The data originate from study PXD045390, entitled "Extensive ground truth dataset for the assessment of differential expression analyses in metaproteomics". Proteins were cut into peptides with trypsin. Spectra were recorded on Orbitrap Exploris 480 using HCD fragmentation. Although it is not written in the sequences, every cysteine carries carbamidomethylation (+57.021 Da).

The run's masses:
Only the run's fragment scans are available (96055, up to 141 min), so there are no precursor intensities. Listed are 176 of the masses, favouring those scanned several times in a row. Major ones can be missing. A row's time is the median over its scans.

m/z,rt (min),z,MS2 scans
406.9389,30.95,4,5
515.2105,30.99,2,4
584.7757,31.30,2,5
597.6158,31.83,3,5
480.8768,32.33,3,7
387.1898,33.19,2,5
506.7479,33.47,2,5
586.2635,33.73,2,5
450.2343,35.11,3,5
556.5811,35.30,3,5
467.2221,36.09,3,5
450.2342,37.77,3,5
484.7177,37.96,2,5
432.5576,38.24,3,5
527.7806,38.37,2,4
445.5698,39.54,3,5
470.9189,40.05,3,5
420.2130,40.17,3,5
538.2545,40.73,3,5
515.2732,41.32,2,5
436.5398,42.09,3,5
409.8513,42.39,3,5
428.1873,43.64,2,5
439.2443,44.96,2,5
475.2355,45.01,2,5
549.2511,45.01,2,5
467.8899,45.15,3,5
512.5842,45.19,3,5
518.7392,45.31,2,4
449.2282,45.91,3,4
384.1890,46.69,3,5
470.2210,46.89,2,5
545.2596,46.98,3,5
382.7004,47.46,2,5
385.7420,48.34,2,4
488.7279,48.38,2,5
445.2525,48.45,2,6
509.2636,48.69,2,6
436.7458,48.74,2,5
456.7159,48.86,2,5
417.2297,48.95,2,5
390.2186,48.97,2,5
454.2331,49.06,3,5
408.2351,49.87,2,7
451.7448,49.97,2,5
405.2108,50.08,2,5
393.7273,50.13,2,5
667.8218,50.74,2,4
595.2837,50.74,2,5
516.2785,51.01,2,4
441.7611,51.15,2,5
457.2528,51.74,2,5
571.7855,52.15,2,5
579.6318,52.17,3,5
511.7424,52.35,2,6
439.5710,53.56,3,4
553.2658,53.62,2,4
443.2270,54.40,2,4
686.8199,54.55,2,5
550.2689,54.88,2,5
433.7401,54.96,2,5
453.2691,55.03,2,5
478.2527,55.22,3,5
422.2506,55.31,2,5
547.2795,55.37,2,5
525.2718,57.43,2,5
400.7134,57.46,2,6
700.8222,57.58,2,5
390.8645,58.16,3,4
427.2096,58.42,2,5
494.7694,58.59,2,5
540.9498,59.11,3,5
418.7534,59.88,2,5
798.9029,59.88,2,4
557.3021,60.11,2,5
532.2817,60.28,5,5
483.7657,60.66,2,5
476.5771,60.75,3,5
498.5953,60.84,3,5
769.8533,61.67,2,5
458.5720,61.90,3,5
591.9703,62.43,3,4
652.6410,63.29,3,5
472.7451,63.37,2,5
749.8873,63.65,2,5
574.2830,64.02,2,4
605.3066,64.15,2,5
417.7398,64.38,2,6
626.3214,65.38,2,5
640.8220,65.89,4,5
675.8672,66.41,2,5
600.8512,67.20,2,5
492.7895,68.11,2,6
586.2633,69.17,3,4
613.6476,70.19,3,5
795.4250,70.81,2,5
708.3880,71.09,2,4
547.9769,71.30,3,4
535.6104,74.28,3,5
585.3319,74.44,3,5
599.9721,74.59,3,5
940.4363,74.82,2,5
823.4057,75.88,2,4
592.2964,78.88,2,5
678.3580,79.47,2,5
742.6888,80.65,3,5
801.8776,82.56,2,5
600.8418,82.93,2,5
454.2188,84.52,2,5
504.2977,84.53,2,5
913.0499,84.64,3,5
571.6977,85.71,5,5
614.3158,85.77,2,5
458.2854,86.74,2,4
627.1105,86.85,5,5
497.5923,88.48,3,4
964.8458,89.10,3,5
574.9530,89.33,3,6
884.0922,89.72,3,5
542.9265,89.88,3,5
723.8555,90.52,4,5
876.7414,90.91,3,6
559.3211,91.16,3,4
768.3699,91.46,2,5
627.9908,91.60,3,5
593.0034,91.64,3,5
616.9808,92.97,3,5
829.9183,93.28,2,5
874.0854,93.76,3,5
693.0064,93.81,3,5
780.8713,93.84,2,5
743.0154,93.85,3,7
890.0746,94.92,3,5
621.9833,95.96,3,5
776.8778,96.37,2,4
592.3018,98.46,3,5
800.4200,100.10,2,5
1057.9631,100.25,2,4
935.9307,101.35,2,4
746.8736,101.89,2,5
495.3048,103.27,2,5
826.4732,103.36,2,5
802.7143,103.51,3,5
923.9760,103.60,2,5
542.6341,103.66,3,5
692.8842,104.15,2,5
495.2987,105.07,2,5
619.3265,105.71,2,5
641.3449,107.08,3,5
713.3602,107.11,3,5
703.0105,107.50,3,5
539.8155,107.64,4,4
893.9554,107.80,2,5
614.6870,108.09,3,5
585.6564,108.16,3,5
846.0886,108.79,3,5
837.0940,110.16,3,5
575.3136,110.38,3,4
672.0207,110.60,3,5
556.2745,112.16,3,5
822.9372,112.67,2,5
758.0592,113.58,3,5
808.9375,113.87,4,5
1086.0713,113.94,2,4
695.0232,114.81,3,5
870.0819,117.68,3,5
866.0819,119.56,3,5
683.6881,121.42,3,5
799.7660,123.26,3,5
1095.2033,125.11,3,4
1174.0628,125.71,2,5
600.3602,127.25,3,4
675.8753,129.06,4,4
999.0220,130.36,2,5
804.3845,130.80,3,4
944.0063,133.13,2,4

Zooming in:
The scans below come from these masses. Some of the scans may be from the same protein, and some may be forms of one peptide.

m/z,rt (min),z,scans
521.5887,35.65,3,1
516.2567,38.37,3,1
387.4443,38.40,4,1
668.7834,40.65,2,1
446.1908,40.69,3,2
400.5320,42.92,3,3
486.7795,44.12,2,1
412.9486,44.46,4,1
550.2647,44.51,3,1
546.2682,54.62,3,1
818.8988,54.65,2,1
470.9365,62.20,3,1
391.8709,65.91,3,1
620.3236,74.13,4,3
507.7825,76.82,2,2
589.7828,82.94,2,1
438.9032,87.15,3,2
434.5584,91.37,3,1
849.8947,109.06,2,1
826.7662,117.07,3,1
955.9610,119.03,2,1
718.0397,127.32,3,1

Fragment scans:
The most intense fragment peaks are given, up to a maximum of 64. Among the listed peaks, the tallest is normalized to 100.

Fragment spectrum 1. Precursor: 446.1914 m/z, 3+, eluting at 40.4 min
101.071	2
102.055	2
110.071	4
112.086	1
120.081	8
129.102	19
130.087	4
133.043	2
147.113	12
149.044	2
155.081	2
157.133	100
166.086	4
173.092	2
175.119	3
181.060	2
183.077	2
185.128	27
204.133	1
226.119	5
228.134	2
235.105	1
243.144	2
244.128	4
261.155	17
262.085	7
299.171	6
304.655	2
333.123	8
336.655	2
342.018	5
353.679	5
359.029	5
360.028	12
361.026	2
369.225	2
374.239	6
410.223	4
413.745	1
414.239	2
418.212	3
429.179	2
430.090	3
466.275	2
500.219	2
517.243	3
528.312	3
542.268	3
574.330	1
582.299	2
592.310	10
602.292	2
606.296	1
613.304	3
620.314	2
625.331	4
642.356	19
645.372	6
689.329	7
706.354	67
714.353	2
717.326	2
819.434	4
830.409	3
Peak identities: 175.12 -> y1+ | 542.27 -> y4+ | 613.30 -> y5+ | 714.35 -> y6+ | 429.18 -> y7-NH3++ | 183.08 -> b2-H2O+ | 102.06 -> a1+ | 173.09 -> a2+ | 110.07 -> imm(H) | 112.09 -> imm(R-NH3) | 120.08 -> imm(F) | 133.04 -> imm(C(cam))
Sequences that fit:
- EADFCTATEHR (0.90)
Likely co-fragmented peptide: ALNM[Oxidation]AINK, 2+, precursor 445.74. Ions: 147.11 -> y1+ | 185.13 -> b2+ | 261.16 -> y2+ | 299.17 -> b3+ | 374.24 -> y3+ | 517.24 -> b5+ | 592.31 -> y5+ | 706.35 -> y6+ | 819.43 -> y7+

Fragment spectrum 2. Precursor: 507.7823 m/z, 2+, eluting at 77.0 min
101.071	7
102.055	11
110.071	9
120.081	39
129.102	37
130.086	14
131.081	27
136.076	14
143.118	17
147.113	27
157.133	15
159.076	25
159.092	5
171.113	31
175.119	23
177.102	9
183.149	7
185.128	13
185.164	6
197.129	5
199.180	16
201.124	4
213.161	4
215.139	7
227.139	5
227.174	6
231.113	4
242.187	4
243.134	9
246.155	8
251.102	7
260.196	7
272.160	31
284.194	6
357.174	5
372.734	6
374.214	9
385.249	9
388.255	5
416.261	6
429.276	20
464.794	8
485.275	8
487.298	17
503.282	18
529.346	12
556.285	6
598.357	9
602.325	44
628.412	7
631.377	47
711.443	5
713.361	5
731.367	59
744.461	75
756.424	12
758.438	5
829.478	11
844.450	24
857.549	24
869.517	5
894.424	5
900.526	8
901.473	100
Peak identities: 175.12 -> y1+ | 246.16 -> y2+ | 374.21 -> y3+ | 487.30 -> y4+ | 602.33 -> y5+ | 731.37 -> y6+ | 844.45 -> y7+ | 901.47 -> y8+ | 171.11 -> b2+ | 284.19 -> b3+ | 713.36 -> y6-H2O+ | 143.12 -> a2+ | 357.17 -> internal DLQ | 101.07 -> imm(Q) | 102.06 -> imm(E)
Sequences that fit:
- IGLEDLQAR (0.99)

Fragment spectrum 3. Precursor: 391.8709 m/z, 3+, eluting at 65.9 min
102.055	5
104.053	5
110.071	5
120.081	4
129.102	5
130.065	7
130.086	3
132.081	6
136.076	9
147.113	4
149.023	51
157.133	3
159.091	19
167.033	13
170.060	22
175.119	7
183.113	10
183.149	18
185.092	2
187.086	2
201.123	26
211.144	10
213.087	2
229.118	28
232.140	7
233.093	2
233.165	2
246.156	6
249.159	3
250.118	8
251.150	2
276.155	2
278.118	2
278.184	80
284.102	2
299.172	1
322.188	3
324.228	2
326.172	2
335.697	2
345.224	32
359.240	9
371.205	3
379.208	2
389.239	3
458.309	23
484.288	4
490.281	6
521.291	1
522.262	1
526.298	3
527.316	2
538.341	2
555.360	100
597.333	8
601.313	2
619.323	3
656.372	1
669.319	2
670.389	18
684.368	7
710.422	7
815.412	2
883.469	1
Peak identities: 147.11 -> y1+ | 276.16 -> y2+ | 389.24 -> y3+ | 526.30 -> y4+ | 597.33 -> y5+ | 299.17 -> y5++ | 710.42 -> y6+ | 129.10 -> y1-H2O+ | 130.09 -> y1-NH3+ | 284.10 -> b2-NH3+ | 102.06 -> imm(E) | 110.07 -> imm(H) | 136.08 -> imm(Y) | 159.09 -> imm(W)
Sequences that fit:
- WNYLAHLEK (0.90)

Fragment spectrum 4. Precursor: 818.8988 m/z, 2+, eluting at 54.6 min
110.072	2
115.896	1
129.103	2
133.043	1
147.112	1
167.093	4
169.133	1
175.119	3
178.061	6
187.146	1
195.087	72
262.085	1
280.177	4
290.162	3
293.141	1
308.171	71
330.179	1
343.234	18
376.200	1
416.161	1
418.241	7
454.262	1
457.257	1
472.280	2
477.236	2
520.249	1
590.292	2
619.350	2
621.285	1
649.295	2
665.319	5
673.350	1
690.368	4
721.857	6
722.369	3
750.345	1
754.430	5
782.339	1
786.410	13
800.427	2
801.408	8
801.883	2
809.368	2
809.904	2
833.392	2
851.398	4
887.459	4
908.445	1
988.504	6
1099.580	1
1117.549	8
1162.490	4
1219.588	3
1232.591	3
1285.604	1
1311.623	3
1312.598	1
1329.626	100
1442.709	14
Peak identities: 175.12 -> y1+ | 418.24 -> y4+ | 590.29 -> y6+ | 786.41 -> y8+ | 887.46 -> y9+ | 988.50 -> y10+ | 1117.55 -> y11+ | 1232.59 -> y12+ | 1329.63 -> y13+ | 665.32 -> y13++ | 1442.71 -> y14+ | 721.86 -> y14++ | 195.09 -> b2+ | 308.17 -> b3+ | 520.25 -> b5+ | 649.30 -> b6+ | 750.35 -> b7+ | 851.40 -> b8+ | 1311.62 -> y13-H2O+ | 1312.60 -> y13-NH3+ | 290.16 -> b3-H2O+ | 167.09 -> a2+ | 280.18 -> a3+ | 809.90 -> parent-H2O++ | 110.07 -> imm(H)
Sequences that fit:
- GHLPDETTPVGDSVGR (0.99)

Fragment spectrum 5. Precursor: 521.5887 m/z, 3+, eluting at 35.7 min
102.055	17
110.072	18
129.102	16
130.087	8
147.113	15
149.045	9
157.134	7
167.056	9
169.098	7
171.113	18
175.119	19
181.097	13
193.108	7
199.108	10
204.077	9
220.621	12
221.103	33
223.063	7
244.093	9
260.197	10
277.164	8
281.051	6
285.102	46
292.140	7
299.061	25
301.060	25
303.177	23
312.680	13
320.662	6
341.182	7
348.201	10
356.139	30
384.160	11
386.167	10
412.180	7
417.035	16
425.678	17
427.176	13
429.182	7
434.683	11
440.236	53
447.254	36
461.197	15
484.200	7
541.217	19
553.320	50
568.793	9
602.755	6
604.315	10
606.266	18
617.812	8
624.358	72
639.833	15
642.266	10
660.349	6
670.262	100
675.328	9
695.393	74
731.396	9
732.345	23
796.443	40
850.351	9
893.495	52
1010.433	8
Peak identities: 175.12 -> y1+ | 303.18 -> y2+ | 440.24 -> y3+ | 220.62 -> y3++ | 553.32 -> y4+ | 277.16 -> y4++ | 624.36 -> y5+ | 312.68 -> y5++ | 695.39 -> y6+ | 348.20 -> y6++ | 796.44 -> y7+ | 893.50 -> y8+ | 447.25 -> y8++ | 568.79 -> y11++ | 604.32 -> y12++ | 639.83 -> y13++ | 285.10 -> b2+ | 356.14 -> b3+ | 427.18 -> b4+ | 484.20 -> b5+ | 541.22 -> b6+ | 670.26 -> b7+ | 384.16 -> b8++ | 434.68 -> b9++ | 1010.43 -> b11+ | 221.10 -> b2-CH4SO+ | 292.14 -> b3-CH4SO+ | 606.27 -> b7-CH4SO+ | 850.35 -> b9-H2O+ | 425.68 -> b9-H2O++ | 461.20 -> b10-H2O++ | 642.27 -> a7+ | 171.11 -> internal PT-CO | 181.10 -> internal PT-H2O | 199.11 -> internal PT | 244.09 -> internal GGE | 341.18 -> internal PTAA | 102.06 -> imm(E) | 110.07 -> imm(H)
Sequences that fit:
- M[Oxidation]HAAGGEPTAALHQR (0.99)

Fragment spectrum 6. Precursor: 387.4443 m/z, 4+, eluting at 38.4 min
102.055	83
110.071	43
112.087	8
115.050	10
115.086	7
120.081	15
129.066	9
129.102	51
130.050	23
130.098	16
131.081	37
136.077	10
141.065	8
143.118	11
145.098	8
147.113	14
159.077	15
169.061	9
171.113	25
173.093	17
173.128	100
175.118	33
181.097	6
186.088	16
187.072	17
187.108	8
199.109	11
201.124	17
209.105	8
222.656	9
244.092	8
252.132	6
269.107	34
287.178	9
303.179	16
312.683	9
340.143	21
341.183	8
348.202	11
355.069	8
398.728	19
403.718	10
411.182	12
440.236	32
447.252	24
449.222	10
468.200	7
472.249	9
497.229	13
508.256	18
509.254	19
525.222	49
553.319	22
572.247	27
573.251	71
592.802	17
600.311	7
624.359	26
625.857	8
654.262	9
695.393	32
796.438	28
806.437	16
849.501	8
Compared with scan 5, this peptide measures about 16.00 Da lighter. The peaks in common include scan 5's y3+, y4+, y5+, y5++, y6+, y6++, y7+ and y8++. Moved by the same mass: scan 5's b2+ to 269.11, b3+ to 340.14, b4+ to 411.18, b5+ to 468.20, b6+ to 525.22.
Peak identities: 175.12 -> y1+ | 303.18 -> y2+ | 440.24 -> y3+ | 553.32 -> y4+ | 624.36 -> y5+ | 312.68 -> y5++ | 695.39 -> y6+ | 348.20 -> y6++ | 796.44 -> y7+ | 398.73 -> y7++ | 447.25 -> y8++ | 269.11 -> b2+ | 340.14 -> b3+ | 411.18 -> b4+ | 468.20 -> b5+ | 525.22 -> b6+ | 654.26 -> b7+ | 497.23 -> a6+ | 186.09 -> internal AGG | 244.09 -> internal GGE | 341.18 -> internal PTAA | 102.06 -> imm(E) | 110.07 -> imm(H) | 112.09 -> imm(R-NH3)
Sequences that fit:
- MHAAGGEPTAALHQR (0.99)

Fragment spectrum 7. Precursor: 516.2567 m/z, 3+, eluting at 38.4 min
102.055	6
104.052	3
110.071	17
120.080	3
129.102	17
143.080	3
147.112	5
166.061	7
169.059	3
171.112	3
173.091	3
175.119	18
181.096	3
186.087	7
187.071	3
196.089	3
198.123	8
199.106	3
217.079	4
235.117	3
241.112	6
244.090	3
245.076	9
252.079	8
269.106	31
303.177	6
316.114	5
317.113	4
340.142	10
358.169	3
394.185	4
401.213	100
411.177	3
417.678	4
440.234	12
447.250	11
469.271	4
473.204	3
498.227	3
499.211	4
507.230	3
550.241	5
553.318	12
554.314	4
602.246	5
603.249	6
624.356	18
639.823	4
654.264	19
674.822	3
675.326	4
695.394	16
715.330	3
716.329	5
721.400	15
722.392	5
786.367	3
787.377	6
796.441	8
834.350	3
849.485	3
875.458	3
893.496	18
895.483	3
The same neutral mass as scan 6, at another charge and at about the same time. Recurring here: that scan's y1+, y2+, y3+, y4+, y5+, y6+, y7+ and y8++.
Peak identities: 175.12 -> y1+ | 303.18 -> y2+ | 440.23 -> y3+ | 553.32 -> y4+ | 624.36 -> y5+ | 695.39 -> y6+ | 796.44 -> y7+ | 893.50 -> y8+ | 447.25 -> y8++ | 639.82 -> y13++ | 269.11 -> b2+ | 340.14 -> b3+ | 411.18 -> b4+ | 654.26 -> b7+ | 834.35 -> b9-H2O+ | 417.68 -> b9-H2O++ | 241.11 -> a2+ | 143.08 -> internal AA | 169.06 -> internal GE-H2O | 171.11 -> internal PT-CO | 173.09 -> internal TA | 181.10 -> internal PT-H2O | 186.09 -> internal AGG | 187.07 -> internal GE | 199.11 -> internal PT | 244.09 -> internal GGE | 102.06 -> imm(E) | 104.05 -> imm(M) | 110.07 -> imm(H)
Sequences that fit:
- MHAAGGEPTAALHQR (0.99)

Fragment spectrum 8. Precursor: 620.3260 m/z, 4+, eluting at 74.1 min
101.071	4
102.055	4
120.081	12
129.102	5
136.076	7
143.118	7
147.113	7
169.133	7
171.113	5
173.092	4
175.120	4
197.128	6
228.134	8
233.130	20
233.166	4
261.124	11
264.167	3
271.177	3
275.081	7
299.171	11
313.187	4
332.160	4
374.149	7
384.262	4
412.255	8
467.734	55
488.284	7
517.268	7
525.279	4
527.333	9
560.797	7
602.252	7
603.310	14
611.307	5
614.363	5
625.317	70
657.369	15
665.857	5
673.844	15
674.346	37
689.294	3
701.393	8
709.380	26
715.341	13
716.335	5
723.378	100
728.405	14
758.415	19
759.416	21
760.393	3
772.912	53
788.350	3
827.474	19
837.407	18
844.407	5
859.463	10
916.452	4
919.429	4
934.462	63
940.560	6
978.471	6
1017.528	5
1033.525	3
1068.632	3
Peak identities: 147.11 -> y1+ | 488.28 -> y5+ | 525.28 -> b9++ | 560.80 -> b10++ | 625.32 -> b11++ | 673.84 -> b12++ | 723.38 -> b13++ | 772.91 -> b14++ | 129.10 -> y1-H2O+ | 916.45 -> y9-NH3+ | 332.16 -> internal PYA | 102.06 -> imm(E) | 136.08 -> imm(Y) | 674.35 -> b12++ M+1
Sequences that fit:
- DRPRPLENAAEPVVPYANGNAVK with an M+1 precursor (0.90)
Likely co-fragmented peptide: CNVVELQGTTGSSPAIAR, 3+, precursor 620.64. Ions: 175.12 -> y1+ | 275.08 -> b2+ | 374.15 -> b3+ | 527.33 -> y5+ | 614.36 -> y6+ | 701.39 -> y7+ | 715.34 -> b6+ | 758.42 -> y8+ | 859.46 -> y9+ | 1017.53 -> y11+

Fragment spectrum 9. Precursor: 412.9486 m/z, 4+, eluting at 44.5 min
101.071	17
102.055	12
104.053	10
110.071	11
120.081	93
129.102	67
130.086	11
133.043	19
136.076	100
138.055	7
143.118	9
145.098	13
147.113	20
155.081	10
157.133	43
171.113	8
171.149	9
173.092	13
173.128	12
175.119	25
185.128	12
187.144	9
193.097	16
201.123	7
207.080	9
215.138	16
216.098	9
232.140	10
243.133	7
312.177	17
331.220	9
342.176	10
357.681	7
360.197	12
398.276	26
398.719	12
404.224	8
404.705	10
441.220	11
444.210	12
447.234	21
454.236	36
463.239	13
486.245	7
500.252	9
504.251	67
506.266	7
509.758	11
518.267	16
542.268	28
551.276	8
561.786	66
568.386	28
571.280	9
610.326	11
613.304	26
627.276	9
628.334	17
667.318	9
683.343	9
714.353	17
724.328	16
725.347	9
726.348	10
Compared with scan 1, this peptide measures about 312.21 Da heavier. The peaks in common include that scan's y1+, y4+, y5+ and y6+.
Peak identities: 175.12 -> y1+ | 312.18 -> y2+ | 441.22 -> y3+ | 542.27 -> y4+ | 613.30 -> y5+ | 714.35 -> y6+ | 357.68 -> y6++ | 185.13 -> b2+ | 628.33 -> b6+ | 157.13 -> a2+ | 444.21 -> internal KEAD | 102.06 -> imm(E) | 110.07 -> imm(H) | 120.08 -> imm(F) | 133.04 -> imm(C(cam))
Sequences that fit:
- ALKEADFCTATEHR (0.99)
Likely co-fragmented peptide: KVAVIGYGSQGR, 3+, precursor 412.23. Ions: 232.14 -> y2+ | 360.20 -> y3+ | 398.28 -> b4+ | 447.23 -> y4+ | 504.25 -> y5+ | 667.32 -> y6+

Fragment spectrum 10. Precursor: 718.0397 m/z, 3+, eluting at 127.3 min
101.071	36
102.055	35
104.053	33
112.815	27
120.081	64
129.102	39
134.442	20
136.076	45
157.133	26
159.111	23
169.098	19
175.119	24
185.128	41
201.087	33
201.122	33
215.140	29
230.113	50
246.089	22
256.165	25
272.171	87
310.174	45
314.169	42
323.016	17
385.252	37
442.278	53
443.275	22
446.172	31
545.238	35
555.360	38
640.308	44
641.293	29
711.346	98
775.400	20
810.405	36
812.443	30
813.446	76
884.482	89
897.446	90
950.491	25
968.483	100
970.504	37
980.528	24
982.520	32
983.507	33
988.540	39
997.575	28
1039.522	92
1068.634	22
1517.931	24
Peak identities: 310.17 -> y2+ | 640.31 -> y5+ | 711.35 -> y6+ | 810.41 -> y7+ | 897.45 -> y8+ | 968.48 -> y9+ | 1039.52 -> y10+ | 246.09 -> b2+ | 446.17 -> b4+ | 545.24 -> b5+ | 129.10 -> y1-H2O+ | 641.29 -> b6-NH3+ | 230.11 -> internal GTA | 256.17 -> internal AIA | 102.06 -> imm(E) | 104.05 -> imm(M) | 136.08 -> imm(Y)
Sequences that fit:
- MNEAVLLGTAIAASVACGLYK (0.99)
Likely co-fragmented peptide: EAIVQSALLSAALAEEIGLPR, 3+, precursor 717.74. Ions: 175.12 -> y1+ | 201.09 -> b2+ | 272.17 -> y2+ | 314.17 -> b3+ | 385.25 -> y3+ | 442.28 -> y4+ | 555.36 -> y5+ | 812.44 -> b8+ | 813.45 -> y7+ | 884.48 -> y8+

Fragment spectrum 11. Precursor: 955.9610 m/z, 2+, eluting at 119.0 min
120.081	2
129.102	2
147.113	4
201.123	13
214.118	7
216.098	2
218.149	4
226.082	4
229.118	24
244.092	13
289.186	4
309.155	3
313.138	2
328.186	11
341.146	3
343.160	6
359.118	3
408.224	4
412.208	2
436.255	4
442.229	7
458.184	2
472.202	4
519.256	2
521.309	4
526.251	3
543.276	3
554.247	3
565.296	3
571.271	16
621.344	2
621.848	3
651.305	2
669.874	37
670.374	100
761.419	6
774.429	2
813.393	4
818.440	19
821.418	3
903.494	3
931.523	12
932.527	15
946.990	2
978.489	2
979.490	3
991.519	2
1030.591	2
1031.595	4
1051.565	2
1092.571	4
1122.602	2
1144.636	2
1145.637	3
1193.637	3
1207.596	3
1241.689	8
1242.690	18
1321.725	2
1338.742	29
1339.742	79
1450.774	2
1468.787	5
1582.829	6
Peak identities: 621.34 -> y5+ | 821.42 -> y7+ | 991.52 -> y9+ | 1092.57 -> y10+ | 1207.60 -> y11+ | 813.39 -> y15++ | 120.08 -> imm(F)
Sequences that fit:
- GIDPSSFDTGIAEVEAFR (0.90)
Likely co-fragmented peptide: DLVNEPPNVLGPVEFAAK, 2+, precursor 955.01. Ions: 147.11 -> y1+ | 218.15 -> y2+ | 229.12 -> b2+ | 289.19 -> y3+ | 328.19 -> b3+ | 436.26 -> y4+ | 442.23 -> b4+ | 565.30 -> y5+ | 571.27 -> b5+ | 761.42 -> y7+ | 818.44 -> y8+ | 931.52 -> y9+ | 978.49 -> b9+ | 1030.59 -> y10+ | 1144.64 -> y11+ | 1241.69 -> y12+ | 1338.74 -> y13+

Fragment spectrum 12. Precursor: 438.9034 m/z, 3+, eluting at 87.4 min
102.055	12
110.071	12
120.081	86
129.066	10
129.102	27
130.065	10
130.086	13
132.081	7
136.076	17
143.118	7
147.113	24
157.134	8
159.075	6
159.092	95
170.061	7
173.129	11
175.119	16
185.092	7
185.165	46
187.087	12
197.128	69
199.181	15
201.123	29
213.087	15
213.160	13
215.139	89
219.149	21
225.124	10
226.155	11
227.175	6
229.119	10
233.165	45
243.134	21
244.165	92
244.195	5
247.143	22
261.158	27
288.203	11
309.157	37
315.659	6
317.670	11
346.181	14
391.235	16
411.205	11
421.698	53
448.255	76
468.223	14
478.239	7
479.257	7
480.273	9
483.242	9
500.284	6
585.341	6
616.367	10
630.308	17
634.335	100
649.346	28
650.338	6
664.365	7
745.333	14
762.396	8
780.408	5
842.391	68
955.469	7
Peak identities: 175.12 -> y1+ | 346.18 -> y3+ | 483.24 -> y4+ | 630.31 -> y5+ | 315.66 -> y5++ | 745.33 -> y6+ | 842.39 -> y7+ | 421.70 -> y7++ | 955.47 -> y8+ | 478.24 -> y8++ | 261.16 -> b2+ | 233.17 -> a2+ | 110.07 -> imm(H) | 120.08 -> imm(F)
Sequences that fit:
- IFVLPDFHGNR (0.99)

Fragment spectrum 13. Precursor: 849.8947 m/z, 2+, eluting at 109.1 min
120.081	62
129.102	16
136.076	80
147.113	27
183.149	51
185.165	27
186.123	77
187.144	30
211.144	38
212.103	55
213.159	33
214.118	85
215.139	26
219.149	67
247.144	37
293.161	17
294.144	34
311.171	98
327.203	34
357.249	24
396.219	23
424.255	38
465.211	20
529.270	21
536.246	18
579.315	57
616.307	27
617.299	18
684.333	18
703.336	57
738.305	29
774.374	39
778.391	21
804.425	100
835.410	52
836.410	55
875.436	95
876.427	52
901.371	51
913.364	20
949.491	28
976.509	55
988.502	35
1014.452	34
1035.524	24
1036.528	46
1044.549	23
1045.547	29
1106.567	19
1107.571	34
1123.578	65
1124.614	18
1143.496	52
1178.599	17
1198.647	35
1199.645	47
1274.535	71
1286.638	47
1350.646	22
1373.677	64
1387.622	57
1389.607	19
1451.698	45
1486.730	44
Peak identities: 147.11 -> y1+ | 465.21 -> y4+ | 536.25 -> y5+ | 738.31 -> y7+ | 901.37 -> y8+ | 1014.45 -> y9+ | 1143.50 -> y10+ | 1274.54 -> y11+ | 1387.62 -> y12+ | 212.10 -> b2+ | 311.17 -> b3+ | 424.26 -> b4+ | 684.33 -> b6+ | 129.10 -> y1-H2O+ | 293.16 -> b3-H2O+ | 294.14 -> b3-NH3+ | 136.08 -> imm(Y)
Sequences that fit:
- NPVLMELYSDATGCK with an M+1 precursor (0.99)

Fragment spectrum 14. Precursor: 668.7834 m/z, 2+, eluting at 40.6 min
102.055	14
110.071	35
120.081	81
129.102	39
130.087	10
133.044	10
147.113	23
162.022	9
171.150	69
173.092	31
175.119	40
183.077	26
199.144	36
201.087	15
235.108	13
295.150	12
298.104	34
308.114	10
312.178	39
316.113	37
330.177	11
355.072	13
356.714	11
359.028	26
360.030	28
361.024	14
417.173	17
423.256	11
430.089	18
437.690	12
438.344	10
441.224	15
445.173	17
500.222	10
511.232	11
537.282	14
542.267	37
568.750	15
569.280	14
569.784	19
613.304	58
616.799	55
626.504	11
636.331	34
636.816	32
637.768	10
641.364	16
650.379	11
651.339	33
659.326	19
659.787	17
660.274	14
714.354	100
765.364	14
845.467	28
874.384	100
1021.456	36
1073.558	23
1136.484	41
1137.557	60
The same neutral mass as scan 1, in a different charge state and at about the same time. The peaks in common include scan 1's y1+, y4+, y5+ and y6+.
Peak identities: 175.12 -> y1+ | 312.18 -> y2+ | 441.22 -> y3+ | 542.27 -> y4+ | 613.30 -> y5+ | 714.35 -> y6+ | 874.38 -> y7+ | 437.69 -> y7++ | 1021.46 -> y8+ | 511.23 -> y8++ | 1136.48 -> y9+ | 568.75 -> y9++ | 201.09 -> b2+ | 316.11 -> b3+ | 295.15 -> y2-NH3+ | 183.08 -> b2-H2O+ | 298.10 -> b3-H2O+ | 445.17 -> b4-H2O+ | 102.06 -> a1+ | 173.09 -> a2+ | 659.79 -> parent-H2O++ | 660.27 -> parent-NH3++ | 110.07 -> imm(H) | 120.08 -> imm(F) | 133.04 -> imm(C(cam))
Sequences that fit:
- EADFCTATEHR (0.99)

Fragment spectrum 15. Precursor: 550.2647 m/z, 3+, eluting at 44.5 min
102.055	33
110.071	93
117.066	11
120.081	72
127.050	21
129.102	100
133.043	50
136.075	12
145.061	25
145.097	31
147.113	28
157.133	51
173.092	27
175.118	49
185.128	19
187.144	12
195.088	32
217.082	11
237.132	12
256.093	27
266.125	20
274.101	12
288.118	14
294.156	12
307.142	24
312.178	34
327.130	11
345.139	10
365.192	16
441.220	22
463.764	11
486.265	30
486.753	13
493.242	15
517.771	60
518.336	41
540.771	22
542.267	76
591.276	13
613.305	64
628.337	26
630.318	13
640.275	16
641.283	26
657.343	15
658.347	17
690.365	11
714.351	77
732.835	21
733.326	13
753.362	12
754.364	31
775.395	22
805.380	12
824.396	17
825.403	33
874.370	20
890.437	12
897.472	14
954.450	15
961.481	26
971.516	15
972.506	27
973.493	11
Same neutral mass as scan 9, in a different charge state and at about the same time. Recurring here: that scan's b2+, b6+, y1+, y2+, y3+, y4+, y5+ and y6+.
Peak identities: 175.12 -> y1+ | 312.18 -> y2+ | 441.22 -> y3+ | 542.27 -> y4+ | 613.31 -> y5+ | 714.35 -> y6+ | 732.84 -> y12++ | 185.13 -> b2+ | 628.34 -> b6+ | 775.40 -> b7+ | 157.13 -> a2+ | 102.06 -> imm(E) | 110.07 -> imm(H) | 120.08 -> imm(F) | 133.04 -> imm(C(cam))
Sequences that fit:
- ALKEADFCTATEHR (0.99)
Likely co-fragmented peptide: GSEALM[Oxidation]SVCK, 2+, precursor 549.25. Ions: 145.06 -> b2+ | 147.11 -> y1+ | 274.10 -> b3+ | 307.14 -> y2+ | 345.14 -> b4+ | 493.24 -> y4+ | 640.28 -> y5+ | 753.36 -> y6+ | 824.40 -> y7+

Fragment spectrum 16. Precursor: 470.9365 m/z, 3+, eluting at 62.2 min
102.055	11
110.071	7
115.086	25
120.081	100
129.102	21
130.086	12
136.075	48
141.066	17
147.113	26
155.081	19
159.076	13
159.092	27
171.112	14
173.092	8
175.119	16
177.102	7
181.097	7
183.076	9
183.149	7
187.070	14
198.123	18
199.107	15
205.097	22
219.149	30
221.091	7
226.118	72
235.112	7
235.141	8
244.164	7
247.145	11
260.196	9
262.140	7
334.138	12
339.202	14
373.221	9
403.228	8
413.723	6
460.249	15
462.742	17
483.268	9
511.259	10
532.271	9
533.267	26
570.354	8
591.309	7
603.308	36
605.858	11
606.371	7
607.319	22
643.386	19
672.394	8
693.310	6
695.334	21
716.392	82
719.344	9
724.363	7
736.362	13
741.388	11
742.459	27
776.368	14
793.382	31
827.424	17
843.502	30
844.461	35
Peak identities: 147.11 -> y1+ | 260.20 -> y2+ | 672.39 -> y6+ | 605.86 -> y11++ | 413.72 -> b8++ | 129.10 -> y1-H2O+ | 130.09 -> y1-NH3+ | 183.08 -> b2-H2O+ | 511.26 -> b5-H2O+ | 102.06 -> a1+ | 173.09 -> a2+
Sequences that fit:
- EAATRPISDPLLK (0.90)
Likely co-fragmented peptide: FGEFSPTR, 2+, precursor 470.73. Ions: 175.12 -> y1+ | 205.10 -> b2+ | 334.14 -> b3+ | 373.22 -> y3+ | 460.25 -> y4+ | 607.32 -> y5+ | 736.36 -> y6+ | 793.38 -> y7+

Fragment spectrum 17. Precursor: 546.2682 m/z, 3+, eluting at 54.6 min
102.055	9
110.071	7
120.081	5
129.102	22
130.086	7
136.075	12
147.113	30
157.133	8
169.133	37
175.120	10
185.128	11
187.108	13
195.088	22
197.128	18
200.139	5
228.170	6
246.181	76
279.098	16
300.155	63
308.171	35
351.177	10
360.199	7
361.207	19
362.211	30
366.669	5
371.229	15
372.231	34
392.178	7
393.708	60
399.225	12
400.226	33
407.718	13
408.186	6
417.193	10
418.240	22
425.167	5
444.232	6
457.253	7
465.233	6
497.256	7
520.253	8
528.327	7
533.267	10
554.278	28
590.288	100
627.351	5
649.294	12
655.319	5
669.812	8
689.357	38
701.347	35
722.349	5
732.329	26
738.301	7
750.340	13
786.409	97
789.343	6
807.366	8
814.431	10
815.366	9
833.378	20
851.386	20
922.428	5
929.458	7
Same neutral mass as scan 4, in a different charge state and at about the same time. Shared peaks include that scan's b5+, b6+, b7+, b8+, y1+, y4+, y6+ and y8+.
Peak identities: 175.12 -> y1+ | 418.24 -> y4+ | 533.27 -> y5+ | 590.29 -> y6+ | 689.36 -> y7+ | 786.41 -> y8+ | 393.71 -> y8++ | 444.23 -> y9++ | 195.09 -> b2+ | 308.17 -> b3+ | 520.25 -> b5+ | 649.29 -> b6+ | 750.34 -> b7+ | 851.39 -> b8+ | 400.23 -> y4-H2O+ | 732.33 -> b7-H2O+ | 366.67 -> b7-H2O++ | 833.38 -> b8-H2O+ | 417.19 -> b8-H2O++ | 722.35 -> a7+ | 169.13 -> internal PV-CO | 187.11 -> internal SV | 197.13 -> internal PV | 300.16 -> internal TTP | 399.23 -> internal TTPV | 102.06 -> imm(E) | 110.07 -> imm(H)
Sequences that fit:
- GHLPDETTPVGDSVGR (0.99)
Likely co-fragmented peptide: YDIFGHGGAR, 2+, precursor 546.76. Ions: 279.10 -> b2+ | 360.20 -> y4+ | 392.18 -> b3+ | 497.26 -> y5+ | 554.28 -> y6+ | 701.35 -> y7+ | 814.43 -> y8+ | 929.46 -> y9+

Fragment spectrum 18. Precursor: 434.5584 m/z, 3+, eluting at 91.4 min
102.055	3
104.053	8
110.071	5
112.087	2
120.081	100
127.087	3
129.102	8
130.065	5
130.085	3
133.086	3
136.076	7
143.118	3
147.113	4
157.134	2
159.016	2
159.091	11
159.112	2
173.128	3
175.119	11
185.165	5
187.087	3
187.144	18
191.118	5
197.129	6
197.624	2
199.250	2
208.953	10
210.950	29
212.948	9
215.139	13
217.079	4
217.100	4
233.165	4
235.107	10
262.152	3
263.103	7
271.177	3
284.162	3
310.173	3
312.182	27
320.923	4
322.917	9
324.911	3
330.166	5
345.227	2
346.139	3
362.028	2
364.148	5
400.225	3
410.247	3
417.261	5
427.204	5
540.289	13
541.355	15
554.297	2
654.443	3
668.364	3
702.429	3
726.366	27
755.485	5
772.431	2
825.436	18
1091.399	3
Peak identities: 175.12 -> y1+ | 312.18 -> y2+ | 427.20 -> y3+ | 540.29 -> y4+ | 726.37 -> y5+ | 825.44 -> y6+ | 263.10 -> b2+ | 364.15 -> b3+ | 346.14 -> b3-H2O+ | 235.11 -> a2+ | 187.14 -> internal TI-CO | 197.13 -> internal TI-H2O | 215.14 -> internal TI | 330.17 -> internal DTI | 110.07 -> imm(H) | 112.09 -> imm(R-NH3) | 120.08 -> imm(F) | 159.09 -> imm(W)
Sequences that fit:
- FDTIVWLDHR (0.99)

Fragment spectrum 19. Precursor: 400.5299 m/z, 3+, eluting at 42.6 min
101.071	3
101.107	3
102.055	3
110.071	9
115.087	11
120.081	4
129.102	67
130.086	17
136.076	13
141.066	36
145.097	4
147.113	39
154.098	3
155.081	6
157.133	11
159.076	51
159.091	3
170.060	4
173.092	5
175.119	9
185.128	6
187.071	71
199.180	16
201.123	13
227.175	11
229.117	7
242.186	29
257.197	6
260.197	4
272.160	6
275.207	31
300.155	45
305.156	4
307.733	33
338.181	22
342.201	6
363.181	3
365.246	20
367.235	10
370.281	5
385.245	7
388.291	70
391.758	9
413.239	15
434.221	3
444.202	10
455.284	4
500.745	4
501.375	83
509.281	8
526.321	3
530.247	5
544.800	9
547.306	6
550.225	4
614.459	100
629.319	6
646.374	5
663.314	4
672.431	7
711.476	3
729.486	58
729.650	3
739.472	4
Peak identities: 175.12 -> y1+ | 338.18 -> y2+ | 305.16 -> y4++ | 444.20 -> y6++ | 500.75 -> y7++ | 101.07 -> a1+ | 136.08 -> imm(Y)
Sequences that fit:
- QALYDRDYR (0.45)
- another sequence or form (0.55)

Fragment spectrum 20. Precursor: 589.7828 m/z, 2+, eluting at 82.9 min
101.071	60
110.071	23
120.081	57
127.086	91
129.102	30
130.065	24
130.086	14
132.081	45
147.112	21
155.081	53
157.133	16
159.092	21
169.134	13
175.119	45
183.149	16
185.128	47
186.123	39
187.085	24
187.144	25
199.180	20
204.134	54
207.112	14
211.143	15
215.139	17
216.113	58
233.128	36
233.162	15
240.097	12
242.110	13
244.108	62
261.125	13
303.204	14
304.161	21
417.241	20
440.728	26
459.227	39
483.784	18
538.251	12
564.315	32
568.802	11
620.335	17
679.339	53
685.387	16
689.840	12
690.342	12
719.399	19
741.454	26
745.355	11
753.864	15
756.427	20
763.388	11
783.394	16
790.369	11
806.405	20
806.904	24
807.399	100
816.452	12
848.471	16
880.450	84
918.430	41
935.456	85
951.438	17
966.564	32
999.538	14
Peak identities: 175.12 -> y1+ | 304.16 -> y2+ | 417.24 -> y3+ | 564.32 -> y4+ | 679.34 -> y5+ | 807.40 -> y6+ | 935.46 -> y7+ | 244.11 -> b2+ | 790.37 -> y6-NH3+ | 918.43 -> y7-NH3+ | 459.23 -> y7-H2O++ | 216.11 -> a2+ | 101.07 -> imm(Q) | 120.08 -> imm(F) | 159.09 -> imm(W)
Sequences that fit:
- GWQQDFLER (0.99)

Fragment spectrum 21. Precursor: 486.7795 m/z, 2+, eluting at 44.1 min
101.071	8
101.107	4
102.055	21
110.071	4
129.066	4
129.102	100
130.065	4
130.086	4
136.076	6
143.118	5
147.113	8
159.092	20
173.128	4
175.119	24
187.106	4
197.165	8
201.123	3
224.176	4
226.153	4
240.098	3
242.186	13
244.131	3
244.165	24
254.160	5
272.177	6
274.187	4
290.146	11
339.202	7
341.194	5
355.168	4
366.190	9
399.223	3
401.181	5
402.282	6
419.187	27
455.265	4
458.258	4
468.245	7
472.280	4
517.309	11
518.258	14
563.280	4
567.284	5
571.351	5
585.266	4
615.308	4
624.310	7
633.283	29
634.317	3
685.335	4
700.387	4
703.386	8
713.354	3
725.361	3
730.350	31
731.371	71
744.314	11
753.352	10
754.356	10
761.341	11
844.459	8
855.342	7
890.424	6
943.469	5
Peak identities: 147.11 -> y1+ | 563.28 -> y4+ | 634.32 -> y5+ | 731.37 -> y6+ | 366.19 -> y6++ | 844.46 -> y7+ | 242.19 -> b2+ | 129.10 -> y1-H2O+ | 130.09 -> y1-NH3+ | 713.35 -> y6-H2O+ | 224.18 -> b2-H2O+ | 101.11 -> a1+ | 585.27 -> internal PATWE | 102.06 -> imm(E) | 159.09 -> imm(W)
Sequences that fit:
- KLPATWEK (0.99)
Likely co-fragmented peptide: LKETVEQDVEDR, 3+, precursor 487.58. Ions: 175.12 -> y1+ | 290.15 -> y2+ | 419.19 -> y3+ | 518.26 -> y4+ | 633.28 -> y5+ | 700.39 -> b6+ | 761.34 -> y6+ | 943.47 -> b8+

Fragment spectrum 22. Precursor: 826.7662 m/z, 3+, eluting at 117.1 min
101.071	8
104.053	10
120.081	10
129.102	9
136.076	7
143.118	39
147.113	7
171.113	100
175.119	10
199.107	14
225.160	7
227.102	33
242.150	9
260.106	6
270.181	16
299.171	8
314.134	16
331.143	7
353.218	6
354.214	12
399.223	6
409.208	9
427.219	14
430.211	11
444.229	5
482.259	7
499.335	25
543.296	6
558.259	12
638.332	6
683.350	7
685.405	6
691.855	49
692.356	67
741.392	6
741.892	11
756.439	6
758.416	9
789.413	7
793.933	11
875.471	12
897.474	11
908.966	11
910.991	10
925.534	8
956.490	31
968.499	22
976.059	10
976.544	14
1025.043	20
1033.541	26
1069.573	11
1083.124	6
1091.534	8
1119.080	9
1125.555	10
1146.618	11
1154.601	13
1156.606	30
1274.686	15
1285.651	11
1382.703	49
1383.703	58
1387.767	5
Peak identities: 175.12 -> y1+ | 499.34 -> y4+ | 685.41 -> y6+ | 756.44 -> y7+ | 1033.54 -> y10+ | 1146.62 -> y11+ | 1274.69 -> y13+ | 1387.77 -> y14+ | 758.42 -> y16++ | 793.93 -> y17++ | 875.47 -> y18++ | 910.99 -> y19++ | 968.50 -> y20++ | 1025.04 -> y21++ | 1119.08 -> y23++ | 1154.60 -> y24++ | 171.11 -> b2+ | 242.15 -> b3+ | 299.17 -> b4+ | 430.21 -> b5+ | 543.30 -> b6+ | 1091.53 -> b12+ | 143.12 -> a2+ | 260.11 -> internal AGM | 331.14 -> internal AAGM | 104.05 -> imm(M) | 136.08 -> imm(Y)
Sequences that fit:
- VAAGMIDAYAGALGALGGYAADPVKR (0.99)
Likely co-fragmented peptide: AVVPESIMPSYAFLK, 2+, precursor 826.44. Ions: 147.11 -> y1+ | 270.18 -> b3+ | 956.49 -> y8+ | 1069.57 -> y9+ | 1156.61 -> y10+ | 1285.65 -> y11+ | 1382.70 -> y12+

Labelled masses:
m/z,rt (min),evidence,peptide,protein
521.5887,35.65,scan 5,M[Oxidation]HAAGGEPTAALHQR,araB
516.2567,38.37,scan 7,MHAAGGEPTAALHQR,araB
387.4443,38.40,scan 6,MHAAGGEPTAALHQR,araB
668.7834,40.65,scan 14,EADFCTATEHR,araB
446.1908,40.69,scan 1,EADFCTATEHR,araB
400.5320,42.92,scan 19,QALYDRDYR (only a guess),"araB, if the peptide is right"
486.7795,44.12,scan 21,KLPATWEK,araB
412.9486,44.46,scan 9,ALKEADFCTATEHR,araB
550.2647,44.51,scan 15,ALKEADFCTATEHR,araB
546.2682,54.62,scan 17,GHLPDETTPVGDSVGR,araB
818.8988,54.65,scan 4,GHLPDETTPVGDSVGR,araB
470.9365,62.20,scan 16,EAATRPISDPLLK,Aminopyrimidine aminohydrolase (Q1M951)
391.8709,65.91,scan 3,WNYLAHLEK,araB
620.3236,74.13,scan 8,DRPRPLENAAEPVVPYANGNAVK with an M+1 precursor,Pyruvate carboxylase (Q1MAB7)
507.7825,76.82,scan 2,IGLEDLQAR,araB
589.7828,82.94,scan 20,GWQQDFLER,araB
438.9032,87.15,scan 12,IFVLPDFHGNR,araB
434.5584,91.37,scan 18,FDTIVWLDHR,araB
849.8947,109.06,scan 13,NPVLMELYSDATGCK with an M+1 precursor,araB
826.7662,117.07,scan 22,VAAGMIDAYAGALGALGGYAADPVKR,araB
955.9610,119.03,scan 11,GIDPSSFDTGIAEVEAFR,Aminopyrimidine aminohydrolase (Q1M951)
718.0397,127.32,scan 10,MNEAVLLGTAIAASVACGLYK,araB

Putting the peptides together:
- Scans 1, 2, 3, 4, 5, 6, 7, 9, 10, 12, 13, 14, 15, 17, 18, 20, 21 and 22: 13 peptides of Ribulokinase (araB, Q1MBI2, Rhizobium johnstonii). These scans cover residues 105-128, 152-159, 189-231, 248-273, 332-346, 366-376, 441-455 and 461-481 of its 528 residues. Scan 19 may belong here too.
- Scans 11 and 16: 2 peptides of Aminopyrimidine aminohydrolase (pRL90219, Q1M951, Rhizobium johnstonii). These scans cover residues 97-114 and 146-158 of its 215 residues.